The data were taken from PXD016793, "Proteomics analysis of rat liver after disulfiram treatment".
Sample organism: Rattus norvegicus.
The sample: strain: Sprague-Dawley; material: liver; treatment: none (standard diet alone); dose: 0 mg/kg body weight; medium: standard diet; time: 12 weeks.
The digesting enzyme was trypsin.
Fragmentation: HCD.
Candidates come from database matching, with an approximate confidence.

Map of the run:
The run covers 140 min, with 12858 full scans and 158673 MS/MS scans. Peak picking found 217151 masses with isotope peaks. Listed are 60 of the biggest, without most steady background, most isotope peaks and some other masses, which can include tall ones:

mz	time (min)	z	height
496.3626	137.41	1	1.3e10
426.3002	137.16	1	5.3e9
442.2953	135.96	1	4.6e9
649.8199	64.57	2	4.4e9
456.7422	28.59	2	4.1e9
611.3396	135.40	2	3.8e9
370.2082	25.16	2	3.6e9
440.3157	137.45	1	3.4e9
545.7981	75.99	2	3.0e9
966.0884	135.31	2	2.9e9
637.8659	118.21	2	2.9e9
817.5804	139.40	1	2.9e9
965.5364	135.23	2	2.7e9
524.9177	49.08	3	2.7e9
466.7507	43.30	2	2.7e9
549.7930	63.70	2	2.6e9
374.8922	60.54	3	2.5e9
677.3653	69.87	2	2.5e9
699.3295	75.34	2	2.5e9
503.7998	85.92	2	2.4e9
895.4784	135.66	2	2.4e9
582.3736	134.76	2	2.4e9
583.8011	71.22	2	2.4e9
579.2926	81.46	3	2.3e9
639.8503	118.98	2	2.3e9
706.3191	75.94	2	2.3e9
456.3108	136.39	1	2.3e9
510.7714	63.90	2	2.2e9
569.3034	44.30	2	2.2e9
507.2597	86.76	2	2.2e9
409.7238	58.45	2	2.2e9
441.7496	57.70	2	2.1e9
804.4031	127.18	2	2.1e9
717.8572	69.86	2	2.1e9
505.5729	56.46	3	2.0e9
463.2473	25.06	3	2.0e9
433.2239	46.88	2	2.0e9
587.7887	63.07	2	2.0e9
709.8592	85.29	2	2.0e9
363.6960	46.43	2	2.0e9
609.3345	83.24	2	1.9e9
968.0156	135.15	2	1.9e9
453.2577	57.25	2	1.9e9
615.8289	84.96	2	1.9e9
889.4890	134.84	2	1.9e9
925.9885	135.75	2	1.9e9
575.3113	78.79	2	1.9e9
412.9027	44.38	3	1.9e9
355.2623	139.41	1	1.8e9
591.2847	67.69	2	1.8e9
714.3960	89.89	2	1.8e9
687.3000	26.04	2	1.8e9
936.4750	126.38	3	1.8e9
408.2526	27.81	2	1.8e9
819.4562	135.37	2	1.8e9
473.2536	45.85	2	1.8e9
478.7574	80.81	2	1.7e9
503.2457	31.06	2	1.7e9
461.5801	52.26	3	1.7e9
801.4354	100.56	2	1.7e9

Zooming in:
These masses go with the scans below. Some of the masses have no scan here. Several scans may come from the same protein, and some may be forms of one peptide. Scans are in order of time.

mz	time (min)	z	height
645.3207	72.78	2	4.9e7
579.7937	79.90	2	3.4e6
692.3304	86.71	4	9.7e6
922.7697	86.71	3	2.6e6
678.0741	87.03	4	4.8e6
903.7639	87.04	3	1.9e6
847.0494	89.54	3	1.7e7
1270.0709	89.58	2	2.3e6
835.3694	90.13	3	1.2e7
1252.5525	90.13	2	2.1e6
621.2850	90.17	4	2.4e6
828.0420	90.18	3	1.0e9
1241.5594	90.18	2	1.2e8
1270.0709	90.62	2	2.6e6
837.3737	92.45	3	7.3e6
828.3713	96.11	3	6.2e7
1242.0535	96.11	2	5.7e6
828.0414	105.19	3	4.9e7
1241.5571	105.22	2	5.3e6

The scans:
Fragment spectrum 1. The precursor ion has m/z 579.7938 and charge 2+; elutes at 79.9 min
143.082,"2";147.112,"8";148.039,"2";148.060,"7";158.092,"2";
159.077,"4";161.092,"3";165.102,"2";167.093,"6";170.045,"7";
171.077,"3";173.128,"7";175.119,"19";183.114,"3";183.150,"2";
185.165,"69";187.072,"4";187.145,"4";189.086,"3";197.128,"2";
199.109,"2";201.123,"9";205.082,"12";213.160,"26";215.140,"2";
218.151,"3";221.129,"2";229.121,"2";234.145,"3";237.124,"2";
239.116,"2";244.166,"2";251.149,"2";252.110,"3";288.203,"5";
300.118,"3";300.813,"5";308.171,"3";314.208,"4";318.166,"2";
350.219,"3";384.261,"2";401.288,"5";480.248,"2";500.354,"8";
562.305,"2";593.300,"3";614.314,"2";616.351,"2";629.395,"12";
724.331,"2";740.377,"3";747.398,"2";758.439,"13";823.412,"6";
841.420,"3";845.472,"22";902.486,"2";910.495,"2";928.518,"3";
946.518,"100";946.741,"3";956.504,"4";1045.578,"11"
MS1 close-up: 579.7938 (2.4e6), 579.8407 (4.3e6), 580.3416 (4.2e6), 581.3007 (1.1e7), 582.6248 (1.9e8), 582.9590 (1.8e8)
Sequences that fit:
1. VIHNEFTLGE - 99%
Peak labels: 148.060 y1, 185.165 a2, 187.072 y2-H2O, 205.082 y2, 213.160 b2, 318.166 y3, 350.219 b3, 593.300 b5, 740.377 b6, 823.412 b7-H2O, 841.420 b7

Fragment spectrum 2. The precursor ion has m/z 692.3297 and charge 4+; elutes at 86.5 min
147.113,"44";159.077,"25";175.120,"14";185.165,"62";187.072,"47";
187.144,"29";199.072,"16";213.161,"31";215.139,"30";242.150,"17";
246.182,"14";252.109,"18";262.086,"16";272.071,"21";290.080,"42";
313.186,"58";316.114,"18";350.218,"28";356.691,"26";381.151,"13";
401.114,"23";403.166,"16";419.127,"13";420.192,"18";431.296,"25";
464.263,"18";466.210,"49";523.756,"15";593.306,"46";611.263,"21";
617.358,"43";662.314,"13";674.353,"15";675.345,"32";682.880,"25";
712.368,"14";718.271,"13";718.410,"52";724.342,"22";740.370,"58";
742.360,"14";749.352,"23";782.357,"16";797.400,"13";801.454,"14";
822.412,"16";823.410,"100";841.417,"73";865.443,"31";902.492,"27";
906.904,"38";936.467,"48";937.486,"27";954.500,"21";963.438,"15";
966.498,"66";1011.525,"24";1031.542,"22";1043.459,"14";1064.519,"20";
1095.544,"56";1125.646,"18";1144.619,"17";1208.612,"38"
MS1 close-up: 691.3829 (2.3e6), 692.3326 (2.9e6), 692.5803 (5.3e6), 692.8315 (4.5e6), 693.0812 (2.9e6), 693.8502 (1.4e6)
Relative to scan 1, this peptide measures about 1607.72 Da heavier. The peaks in common include scan 1's b2, b3, b5, b6 and b7.
Sequences that fit:
1. VIHNEFTLGEEC(cam)ELETM(ox)TGEK(cam)VK - 85%
Peak labels: 147.113 y1, 159.077 int. TG, 185.165 a2, 187.072 int. GE, 187.144 int. TL-CO, 213.161 b2, 215.139 int. TL, 246.182 y2, 252.109 int. HN, 262.086 int. EC(cam)-CO, 272.071 int. EC(cam)-H2O, 290.080 int. EC(cam), 316.114 int. GEE, 350.218 b3, 381.151 int. HNE, 403.166 int. C(cam)EL, 431.296 y3, 464.263 b4, 593.306 b5, 617.358 y5, 718.410 y6, 740.370 b6, 749.352 y12^2, 823.410 b7-H2O, 841.417 b7, 865.443 y7, 902.492 y8-CH4SO, 906.904 y15^2, 937.486 b8-NH3, 954.500 b8, 963.438 y16^2, 966.498 y8, 1011.525 b9, 1031.542 y9-CH4SO, 1095.544 y9, 1144.619 y10-CH4SO, 1208.612 y10

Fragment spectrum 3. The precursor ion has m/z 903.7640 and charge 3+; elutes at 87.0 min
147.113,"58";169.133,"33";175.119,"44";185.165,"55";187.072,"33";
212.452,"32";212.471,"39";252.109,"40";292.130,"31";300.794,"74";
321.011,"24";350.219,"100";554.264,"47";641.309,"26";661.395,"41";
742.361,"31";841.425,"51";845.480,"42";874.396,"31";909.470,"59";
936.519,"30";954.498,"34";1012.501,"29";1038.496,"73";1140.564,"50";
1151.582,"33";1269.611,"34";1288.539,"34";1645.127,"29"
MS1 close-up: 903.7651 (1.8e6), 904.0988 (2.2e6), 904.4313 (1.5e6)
Compared with scan 2, this peptide measures about 57.02 Da lighter. The peaks in common include that scan's b3, b7, b8 and y1. Shifted by that mass: that scan's y6 to 661.395, y8 to 909.470, y10 to 1151.582.
Sequences that fit:
1. VIHNEFTLGEEC(cam)ELETM(ox)TGEKVK - 90%
Peak labels: 147.113 y1, 185.165 a2, 187.072 int. GE, 252.109 int. HN, 350.219 b3, 661.395 y6, 841.425 b7, 909.470 y8, 954.498 b8, 1038.496 y9, 1140.564 b10, 1151.582 y10, 1269.611 b11

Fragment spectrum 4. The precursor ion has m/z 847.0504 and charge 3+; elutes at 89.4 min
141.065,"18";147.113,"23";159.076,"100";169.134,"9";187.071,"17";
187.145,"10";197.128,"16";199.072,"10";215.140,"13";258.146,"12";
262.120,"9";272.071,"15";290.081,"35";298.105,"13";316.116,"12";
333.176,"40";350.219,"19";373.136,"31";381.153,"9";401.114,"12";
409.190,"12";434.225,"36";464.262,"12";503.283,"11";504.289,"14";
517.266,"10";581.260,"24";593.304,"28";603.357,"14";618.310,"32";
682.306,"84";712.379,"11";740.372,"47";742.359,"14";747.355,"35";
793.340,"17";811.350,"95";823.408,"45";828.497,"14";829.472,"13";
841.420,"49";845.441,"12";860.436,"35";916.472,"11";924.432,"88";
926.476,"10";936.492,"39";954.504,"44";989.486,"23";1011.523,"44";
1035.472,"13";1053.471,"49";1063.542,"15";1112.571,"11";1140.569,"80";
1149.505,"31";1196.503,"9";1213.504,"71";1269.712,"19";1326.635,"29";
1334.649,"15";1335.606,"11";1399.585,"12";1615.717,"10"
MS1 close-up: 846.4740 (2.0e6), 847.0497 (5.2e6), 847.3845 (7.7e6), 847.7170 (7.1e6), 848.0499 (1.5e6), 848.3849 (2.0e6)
Against scan 3, this peptide measures about 170.14 Da lighter. The peaks in common include scan 3's b3, b7, b8, b10 and y1.
Sequences that fit:
1. VIHNEFTLGEE(cam)C(cam)ELETM(ox)TGEK - 85%
Peak labels: 141.065 int. TG-H2O, 147.113 y1, 159.076 int. TG, 187.071 int. GE, 187.145 int. TL-CO, 197.128 int. TL-H2O, 215.140 int. TL, 258.146 y2-H2O, 272.071 int. C(cam)E-H2O, 290.081 int. C(cam)E, 298.105 int. EE(cam)-H2O, 316.116 int. EE(cam), 333.176 y3, 350.219 b3, 373.136 int. GEE(cam), 381.153 int. HNE, 434.225 y4, 464.262 b4, 517.266 y5-CH4SO, 581.260 y5, 593.304 b5, 618.310 y6-CH4SO, 682.306 y6, 712.379 a6, 740.372 b6, 747.355 y7-CH4SO, 793.340 y7-H2O, 811.350 y7, 823.408 b7-H2O, 841.420 b7, 860.436 y8-CH4SO, 924.432 y8, 936.492 b8-H2O, 954.504 b8, 1011.523 b9, 1035.472 y9-H2O, 1053.471 y9, 1112.571 a10, 1140.569 b10, 1149.505 y10-CH4SO, 1213.504 y10, 1326.635 b11, 1399.585 y11, 1615.717 b13

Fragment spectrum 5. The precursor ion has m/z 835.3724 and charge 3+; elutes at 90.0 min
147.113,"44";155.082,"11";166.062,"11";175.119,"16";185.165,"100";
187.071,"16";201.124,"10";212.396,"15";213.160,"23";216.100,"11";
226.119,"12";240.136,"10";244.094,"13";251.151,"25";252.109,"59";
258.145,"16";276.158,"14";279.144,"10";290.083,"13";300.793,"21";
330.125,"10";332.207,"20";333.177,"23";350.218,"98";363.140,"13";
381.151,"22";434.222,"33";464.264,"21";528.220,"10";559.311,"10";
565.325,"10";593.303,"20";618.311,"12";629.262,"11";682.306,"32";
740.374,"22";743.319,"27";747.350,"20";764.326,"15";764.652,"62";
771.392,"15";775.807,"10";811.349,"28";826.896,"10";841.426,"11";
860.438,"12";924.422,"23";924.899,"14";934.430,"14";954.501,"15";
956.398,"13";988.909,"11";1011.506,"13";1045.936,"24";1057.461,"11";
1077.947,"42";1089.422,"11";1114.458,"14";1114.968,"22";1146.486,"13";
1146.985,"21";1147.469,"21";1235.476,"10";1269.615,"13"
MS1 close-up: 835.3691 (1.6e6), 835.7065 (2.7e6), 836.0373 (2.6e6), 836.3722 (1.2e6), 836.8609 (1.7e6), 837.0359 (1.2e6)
Relative to scan 4, the neutral mass is about 35.03 Da lighter. The peaks in common include that scan's b7, b8, y1, y3, y4, y6, y7 and y8.
Sequences that fit:
1. VIHNEFTLGEEC(cam)ELETM(ox)TGEK and a sodium ion in place of a proton (+21.982 Da), position not fixed by the fragments - 90%
Peak labels: 147.113 y1, 185.165 a2, 187.071 int. GE, 213.160 b2, 216.100 int. NE-CO, 244.094 int. NE, 251.151 int. IH, 252.109 int. HN, 258.145 y2-H2O, 276.158 y2, 290.083 int. EC(cam), 332.207 b3-H2O, 333.177 y3, 350.218 b3, 363.140 int. HNE-H2O, 381.151 int. HNE, 434.222 y4, 464.264 b4, 528.220 int. HNEF, 593.303 b5, 618.311 y6-CH4SO, 682.306 y6, 740.374 b6, 747.350 y7-CH4SO, 764.652 y19^3, 775.807 y13^2, 811.349 y7, 841.426 b7, 860.438 y8-CH4SO, 924.422 y8, 954.501 b8, 956.398 y16^2, 1057.461 y9-H2O, 1077.947 y18^2, 1114.968 b19^2, 1146.486 y19^2, 1146.985 y19^2 13C, 1235.476 y10, 1269.615 b11

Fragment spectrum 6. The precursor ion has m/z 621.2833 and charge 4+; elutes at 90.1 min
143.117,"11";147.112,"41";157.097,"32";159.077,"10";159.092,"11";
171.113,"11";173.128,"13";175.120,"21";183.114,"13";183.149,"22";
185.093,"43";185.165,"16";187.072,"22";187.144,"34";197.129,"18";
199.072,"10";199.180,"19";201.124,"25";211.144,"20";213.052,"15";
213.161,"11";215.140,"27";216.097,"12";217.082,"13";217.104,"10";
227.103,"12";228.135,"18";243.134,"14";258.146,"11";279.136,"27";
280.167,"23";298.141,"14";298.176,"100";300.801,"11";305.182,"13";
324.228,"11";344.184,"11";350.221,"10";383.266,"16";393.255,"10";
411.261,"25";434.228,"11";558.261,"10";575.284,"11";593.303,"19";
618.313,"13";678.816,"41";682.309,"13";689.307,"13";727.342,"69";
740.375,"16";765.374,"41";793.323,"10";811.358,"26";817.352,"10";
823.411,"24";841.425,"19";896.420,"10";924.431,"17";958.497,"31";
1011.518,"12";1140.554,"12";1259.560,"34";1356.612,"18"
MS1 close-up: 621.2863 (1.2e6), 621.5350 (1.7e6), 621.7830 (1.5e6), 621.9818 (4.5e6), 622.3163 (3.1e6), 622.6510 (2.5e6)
Relative to scan 4, this peptide measures about 57.03 Da lighter. Recurring here: scan 4's b7, b9, b10, y1, y4, y6, y7 and y8.
Sequences that fit:
1. VIHNEFTLGEEC(cam)ELETM(ox)TGEK - 99%
Peak labels: 147.112 y1, 185.165 a2, 213.161 b2, 258.146 y2-H2O, 344.184 int. LET, 350.221 b3, 434.228 y4, 575.284 b5-H2O, 593.303 b5, 618.313 y6-CH4SO, 682.309 y6, 740.375 b6, 811.358 y7, 823.411 b7-H2O, 841.425 b7, 924.431 y8, 1011.518 b9, 1140.554 b10
Another precursor seems to contribute: SPLLPPPEHMPEAYSAK/3 at m/z 621.98, with 185.093 b2, 298.176 b3, 305.182 y3, 411.261 b4, 896.420 y8

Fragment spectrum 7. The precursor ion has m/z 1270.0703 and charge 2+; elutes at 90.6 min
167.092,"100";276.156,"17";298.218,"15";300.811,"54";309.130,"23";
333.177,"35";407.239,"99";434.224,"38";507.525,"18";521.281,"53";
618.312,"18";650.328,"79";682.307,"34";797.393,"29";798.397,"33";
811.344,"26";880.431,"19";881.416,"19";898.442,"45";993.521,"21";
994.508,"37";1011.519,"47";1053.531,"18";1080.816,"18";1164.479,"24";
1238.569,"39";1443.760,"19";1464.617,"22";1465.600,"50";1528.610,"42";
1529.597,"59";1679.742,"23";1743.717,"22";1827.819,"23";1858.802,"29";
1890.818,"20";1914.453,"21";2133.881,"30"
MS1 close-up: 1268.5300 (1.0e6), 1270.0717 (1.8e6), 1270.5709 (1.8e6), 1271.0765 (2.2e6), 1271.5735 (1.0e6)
The same neutral mass as scan 4, in a different charge state. A modification may sit on another residue here, which would move the fragments between the two sites. Shared peaks include that scan's y3, y4, y6 and y7.
Sequences that fit:
1. (cam)-VIHNEFTLGEEC(cam)ELETM(ox)TGEK - 55%
2. VIH(cam)NEFTLGEEC(cam)ELETM(ox)TGEK - 20%
Positional isomers that this scan does not fully resolve.
Peak labels for the leading candidate: 276.156 y2, 333.177 y3, 407.239 b3, 434.224 y4, 521.281 b4, 618.312 y6-CH4SO, 650.328 b5, 682.307 y6, 797.393 b6, 811.344 y7, 880.431 b7-H2O, 881.416 b7-NH3, 898.442 b7, 993.521 b8-H2O, 994.508 b8-NH3, 1011.519 b8, 1464.617 y13-CH4SO, 1528.610 y13

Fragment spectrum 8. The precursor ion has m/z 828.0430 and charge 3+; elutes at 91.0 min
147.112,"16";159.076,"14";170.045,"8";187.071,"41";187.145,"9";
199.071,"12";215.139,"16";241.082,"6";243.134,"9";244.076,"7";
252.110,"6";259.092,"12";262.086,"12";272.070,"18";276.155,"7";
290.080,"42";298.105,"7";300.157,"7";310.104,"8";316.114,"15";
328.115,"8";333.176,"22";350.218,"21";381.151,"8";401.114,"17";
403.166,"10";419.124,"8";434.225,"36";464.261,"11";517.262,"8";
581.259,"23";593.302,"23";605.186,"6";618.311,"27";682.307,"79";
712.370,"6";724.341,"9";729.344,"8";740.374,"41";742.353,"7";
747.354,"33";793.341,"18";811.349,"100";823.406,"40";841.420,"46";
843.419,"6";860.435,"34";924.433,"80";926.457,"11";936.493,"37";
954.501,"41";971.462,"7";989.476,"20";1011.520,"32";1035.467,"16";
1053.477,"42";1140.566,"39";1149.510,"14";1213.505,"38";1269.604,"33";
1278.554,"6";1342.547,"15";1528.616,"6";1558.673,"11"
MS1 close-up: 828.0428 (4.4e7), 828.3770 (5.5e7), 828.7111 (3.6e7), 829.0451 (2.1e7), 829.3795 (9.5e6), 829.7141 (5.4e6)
Same neutral mass as scan 6, in a different charge state. The peaks in common include that scan's b7, b9, b10, y1, y4, y6, y7 and y8.
Sequences that fit:
1. VIHNEFTLGEEC(cam)ELETM(ox)TGEK - 99%
Peak labels: 147.112 y1, 159.076 int. TG, 187.071 int. GE, 187.145 int. TL-CO, 215.139 int. TL, 241.082 int. EE-H2O, 243.134 int. EL, 252.110 int. HN, 259.092 int. EE, 262.086 int. EC(cam)-CO, 272.070 int. EC(cam)-H2O, 276.155 y2, 290.080 int. EC(cam), 298.105 int. GEE-H2O, 300.157 int. LGE, 316.114 int. GEE, 333.176 y3, 350.218 b3, 381.151 int. HNE, 401.114 int. EEC(cam)-H2O, 403.166 int. C(cam)EL, 419.124 int. EEC(cam), 434.225 y4, 464.261 b4, 517.262 y5-CH4SO, 581.259 y5, 593.302 b5, 618.311 y6-CH4SO, 682.307 y6, 740.374 b6, 747.354 y7-CH4SO, 793.341 y7-H2O, 811.349 y7, 823.406 b7-H2O, 841.420 b7, 860.435 y8-CH4SO, 924.433 y8, 936.493 b8-H2O, 954.501 b8, 989.476 y9-CH4SO, 1011.520 b9, 1035.467 y9-H2O, 1053.477 y9, 1140.566 b10, 1149.510 y10-CH4SO, 1213.505 y10, 1269.604 b11, 1278.554 y11-CH4SO, 1342.547 y11, 1528.616 y13, 1558.673 b13

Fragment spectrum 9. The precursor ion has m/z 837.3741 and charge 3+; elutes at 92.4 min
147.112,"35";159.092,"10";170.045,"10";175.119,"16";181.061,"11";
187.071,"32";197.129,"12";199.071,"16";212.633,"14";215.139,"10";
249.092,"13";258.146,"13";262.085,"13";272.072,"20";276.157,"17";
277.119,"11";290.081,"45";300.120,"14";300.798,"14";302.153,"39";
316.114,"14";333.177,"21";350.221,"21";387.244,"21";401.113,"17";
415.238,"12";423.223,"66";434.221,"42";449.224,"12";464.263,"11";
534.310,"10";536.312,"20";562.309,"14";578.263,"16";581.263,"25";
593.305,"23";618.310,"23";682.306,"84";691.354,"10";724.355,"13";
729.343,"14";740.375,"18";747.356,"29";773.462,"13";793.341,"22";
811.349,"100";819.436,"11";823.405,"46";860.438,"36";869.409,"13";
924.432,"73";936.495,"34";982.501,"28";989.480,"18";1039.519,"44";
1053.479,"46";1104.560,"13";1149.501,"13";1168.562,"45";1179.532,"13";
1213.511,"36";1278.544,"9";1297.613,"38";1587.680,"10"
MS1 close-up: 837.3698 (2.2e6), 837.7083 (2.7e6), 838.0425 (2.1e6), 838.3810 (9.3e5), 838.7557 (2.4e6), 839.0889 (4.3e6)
Compared with scan 8, the neutral mass is about 27.99 Da heavier. The peaks in common include that scan's y3, y4, y5, y6, y7, y8, y9 and y10. Moved by the same mass: scan 8's b7 to 869.409, b8 to 982.501, b9 to 1039.519, b10 to 1168.562, b11 to 1297.613.
Sequences that fit:
1. VIHNEFT(fo)LGEEC(cam)ELETM(ox)TGEK - 85%
Peak labels: 147.112 y1, 187.071 int. GE, 249.092 int. TM(ox), 258.146 y2-H2O, 262.085 int. EC(cam)-CO, 272.072 int. EC(cam)-H2O, 276.157 y2, 277.119 int. EF, 290.081 int. EC(cam), 316.114 int. GEE, 333.177 y3, 350.221 b3, 434.221 y4, 464.263 b4, 581.263 y5, 593.305 b5, 618.310 y6-CH4SO, 682.306 y6, 740.375 b6, 747.356 y7-CH4SO, 793.341 y7-H2O, 811.349 y7, 860.438 y8-CH4SO, 869.409 b7, 924.432 y8, 982.501 b8, 989.480 y9-CH4SO, 1039.519 b9, 1053.479 y9, 1149.501 y19^2, 1168.562 b10, 1213.511 y10, 1297.613 b11

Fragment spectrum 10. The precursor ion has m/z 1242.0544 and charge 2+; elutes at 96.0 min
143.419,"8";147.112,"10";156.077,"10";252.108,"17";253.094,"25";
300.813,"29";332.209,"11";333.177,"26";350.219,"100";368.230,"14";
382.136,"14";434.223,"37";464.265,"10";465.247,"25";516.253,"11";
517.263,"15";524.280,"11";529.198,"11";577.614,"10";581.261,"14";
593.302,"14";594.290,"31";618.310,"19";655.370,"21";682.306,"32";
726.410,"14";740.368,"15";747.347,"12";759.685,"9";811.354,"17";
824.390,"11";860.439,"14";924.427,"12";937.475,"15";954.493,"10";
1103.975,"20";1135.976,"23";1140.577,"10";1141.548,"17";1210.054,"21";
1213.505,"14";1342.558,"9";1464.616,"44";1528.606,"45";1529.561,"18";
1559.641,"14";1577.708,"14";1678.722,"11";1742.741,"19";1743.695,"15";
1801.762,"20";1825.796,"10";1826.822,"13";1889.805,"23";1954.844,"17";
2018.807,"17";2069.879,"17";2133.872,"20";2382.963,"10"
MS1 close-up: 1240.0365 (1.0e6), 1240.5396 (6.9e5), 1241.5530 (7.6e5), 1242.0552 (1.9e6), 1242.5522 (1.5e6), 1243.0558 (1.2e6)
Against scan 8, the neutral mass is about 0.99 Da heavier. The peaks in common include that scan's y4, y5, y6, y7, y8, y10, y11 and y13. Moved by the same mass: that scan's b4 to 465.247, b5 to 594.290, b10 to 1141.548, b13 to 1559.641.
Sequences that fit:
1. VIHN(deam)EFTLGEEC(cam)ELETM(ox)TGEK - 90%
Peak labels: 147.112 y1, 253.094 int. HN(deam), 332.209 b3-H2O, 333.177 y3, 350.219 b3, 382.136 int. HN(deam)E, 434.223 y4, 465.247 b4, 517.263 y5-CH4SO, 581.261 y5, 594.290 b5, 618.310 y6-CH4SO, 682.306 y6, 747.347 y7-CH4SO, 811.354 y7, 824.390 b7-H2O, 860.439 y8-CH4SO, 924.427 y8, 937.475 b8-H2O, 1103.975 y19-CH4SO^2, 1135.976 y19^2, 1141.548 b10, 1210.054 precursor-CH4SO^2, 1213.505 y10, 1342.558 y11, 1464.616 y13-CH4SO, 1528.606 y13, 1559.641 b13, 1742.741 y15, 1801.762 b15, 1889.805 y16, 1954.844 y17-CH4SO, 2069.879 y18-CH4SO, 2133.872 y18

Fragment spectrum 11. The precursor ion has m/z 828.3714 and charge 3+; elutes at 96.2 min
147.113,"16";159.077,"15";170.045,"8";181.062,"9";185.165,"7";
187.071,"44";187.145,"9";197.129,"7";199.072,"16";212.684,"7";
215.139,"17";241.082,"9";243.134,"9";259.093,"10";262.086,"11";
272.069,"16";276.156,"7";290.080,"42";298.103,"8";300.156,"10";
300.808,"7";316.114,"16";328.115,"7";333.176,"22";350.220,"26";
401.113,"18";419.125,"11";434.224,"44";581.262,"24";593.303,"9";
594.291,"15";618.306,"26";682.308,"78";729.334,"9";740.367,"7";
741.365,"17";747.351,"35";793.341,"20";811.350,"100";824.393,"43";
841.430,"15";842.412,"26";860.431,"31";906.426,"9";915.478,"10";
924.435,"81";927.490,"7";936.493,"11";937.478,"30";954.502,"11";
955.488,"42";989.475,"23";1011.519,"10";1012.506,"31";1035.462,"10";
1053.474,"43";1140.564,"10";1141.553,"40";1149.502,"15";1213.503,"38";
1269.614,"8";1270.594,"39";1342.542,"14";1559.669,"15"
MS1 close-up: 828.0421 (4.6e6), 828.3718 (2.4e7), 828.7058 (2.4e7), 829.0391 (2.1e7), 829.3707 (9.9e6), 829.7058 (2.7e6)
The same neutral mass as scan 10, in a different charge state and at about the same time. Recurring here: scan 10's y3, y4, y5, y6, y7, y8, y10 and y11.
Sequences that fit:
1. VIHN(deam)EFTLGEEC(cam)ELETM(ox)TGEK - 95%
Peak labels: 147.113 y1, 159.077 int. TG, 185.165 a2, 187.071 int. GE, 187.145 int. TL-CO, 197.129 int. TL-H2O, 215.139 int. TL, 241.082 int. EE-H2O, 243.134 int. EL, 259.093 int. EE, 262.086 int. EC(cam)-CO, 272.069 int. EC(cam)-H2O, 276.156 y2, 290.080 int. EC(cam), 298.103 int. GEE-H2O, 300.156 int. LGE, 316.114 int. GEE, 333.176 y3, 350.220 b3, 401.113 int. EEC(cam)-H2O, 419.125 int. EEC(cam), 434.224 y4, 581.262 y5, 594.291 b5, 618.306 y6-CH4SO, 682.308 y6, 741.365 b6, 747.351 y7-CH4SO, 793.341 y7-H2O, 811.350 y7, 824.393 b7-H2O, 842.412 b7, 860.431 y8-CH4SO, 906.426 y8-H2O, 924.435 y8, 927.490 a8, 937.478 b8-H2O, 955.488 b8, 989.475 y9-CH4SO, 1012.506 b9, 1035.462 y9-H2O, 1053.474 y9, 1141.553 b10, 1149.502 y10-CH4SO, 1213.503 y10, 1270.594 b11, 1342.542 y11, 1559.669 b13

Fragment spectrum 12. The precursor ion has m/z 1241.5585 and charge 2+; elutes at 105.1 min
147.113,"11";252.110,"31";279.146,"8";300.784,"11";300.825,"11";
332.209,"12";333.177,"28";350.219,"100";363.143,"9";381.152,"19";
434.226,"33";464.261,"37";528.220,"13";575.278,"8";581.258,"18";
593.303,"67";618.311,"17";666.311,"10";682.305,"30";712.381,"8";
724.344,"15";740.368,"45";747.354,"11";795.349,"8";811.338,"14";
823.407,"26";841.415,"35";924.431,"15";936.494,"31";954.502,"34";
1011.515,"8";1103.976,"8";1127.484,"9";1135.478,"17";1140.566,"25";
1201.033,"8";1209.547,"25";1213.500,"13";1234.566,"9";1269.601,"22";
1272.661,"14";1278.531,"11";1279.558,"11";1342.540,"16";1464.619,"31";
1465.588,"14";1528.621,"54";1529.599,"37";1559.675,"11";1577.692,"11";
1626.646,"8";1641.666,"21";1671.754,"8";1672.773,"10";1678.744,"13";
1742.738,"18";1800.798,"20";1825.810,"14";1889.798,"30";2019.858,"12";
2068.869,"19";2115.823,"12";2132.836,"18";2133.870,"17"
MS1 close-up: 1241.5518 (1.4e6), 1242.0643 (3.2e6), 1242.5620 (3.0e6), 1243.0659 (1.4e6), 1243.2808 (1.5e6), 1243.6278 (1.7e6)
The same neutral mass as scan 6, in a different charge state, but 15 min later. The peaks in common include that scan's b6, b7, b9, b10, y1, y4, y6 and y8.
Sequences that fit:
1. VIHNEFTLGEEC(cam)ELETM(ox)TGEK - 99%
Peak labels: 147.113 y1, 252.110 int. HN, 332.209 b3-H2O, 333.177 y3, 350.219 b3, 363.143 int. HNE-H2O, 381.152 int. HNE, 434.226 y4, 464.261 b4, 528.220 int. HNEF, 581.258 y5, 593.303 b5, 618.311 y6-CH4SO, 682.305 y6, 740.368 b6, 811.338 y7, 823.407 b7-H2O, 841.415 b7, 924.431 y8, 936.494 b8-H2O, 954.502 b8, 1011.515 b9, 1103.976 b19^2, 1135.478 y19^2, 1140.566 b10, 1209.547 precursor-CH4SO^2, 1213.500 y10, 1269.601 b11, 1342.540 y11, 1528.621 y13, 1577.692 y14-CH4SO, 1641.666 y14, 1671.754 b14, 1678.744 y15-CH4SO, 1742.738 y15, 1800.798 b15, 1825.810 y16-CH4SO, 1889.798 y16

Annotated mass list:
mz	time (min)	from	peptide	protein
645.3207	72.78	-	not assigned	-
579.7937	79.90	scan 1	VIHNEFTLGE	Fabp1
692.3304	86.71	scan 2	VIHNEFTLGEEC(cam)ELETM(ox)TGEK(cam)VK	Fabp1
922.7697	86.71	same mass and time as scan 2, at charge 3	VIHNEFTLGEEC(cam)ELETM(ox)TGEK(cam)VK	Fabp1
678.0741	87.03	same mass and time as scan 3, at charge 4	VIHNEFTLGEEC(cam)ELETM(ox)TGEKVK	Fabp1
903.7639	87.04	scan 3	VIHNEFTLGEEC(cam)ELETM(ox)TGEKVK	Fabp1
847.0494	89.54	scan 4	VIHNEFTLGEE(cam)C(cam)ELETM(ox)TGEK	Fabp1
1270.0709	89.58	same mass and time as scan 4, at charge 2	VIHNEFTLGEE(cam)C(cam)ELETM(ox)TGEK	Fabp1
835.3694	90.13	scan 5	VIHNEFTLGEEC(cam)ELETM(ox)TGEK, carrying a sodium ion in place of a proton (+21.982 Da) at an undetermined site	Fabp1
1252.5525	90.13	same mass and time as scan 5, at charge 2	VIHNEFTLGEEC(cam)ELETM(ox)TGEK with a sodium ion in place of a proton (+21.982 Da); the site is not settled	Fabp1
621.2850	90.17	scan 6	VIHNEFTLGEEC(cam)ELETM(ox)TGEK	Fabp1
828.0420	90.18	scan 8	VIHNEFTLGEEC(cam)ELETM(ox)TGEK	Fabp1
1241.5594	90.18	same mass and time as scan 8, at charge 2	VIHNEFTLGEEC(cam)ELETM(ox)TGEK	Fabp1
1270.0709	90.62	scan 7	(cam)-VIHNEFTLGEEC(cam)ELETM(ox)TGEK (uncertain)	Fabp1, if the peptide is right
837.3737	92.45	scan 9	VIHNEFT(fo)LGEEC(cam)ELETM(ox)TGEK	Fabp1
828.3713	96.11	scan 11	VIHN(deam)EFTLGEEC(cam)ELETM(ox)TGEK	Fabp1
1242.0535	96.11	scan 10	VIHN(deam)EFTLGEEC(cam)ELETM(ox)TGEK	Fabp1
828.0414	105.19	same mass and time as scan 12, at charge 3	VIHNEFTLGEEC(cam)ELETM(ox)TGEK	Fabp1
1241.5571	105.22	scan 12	VIHNEFTLGEEC(cam)ELETM(ox)TGEK	Fabp1

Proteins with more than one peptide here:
- Scans 1, 2, 3, 4, 5, 6, 8, 9, 10, 11 and 12: 3 peptides of Fatty acid-binding protein, liver (Fabp1, P02692). These scans cover residues 58-80 of its 127 residues. Scan 7 may belong here too.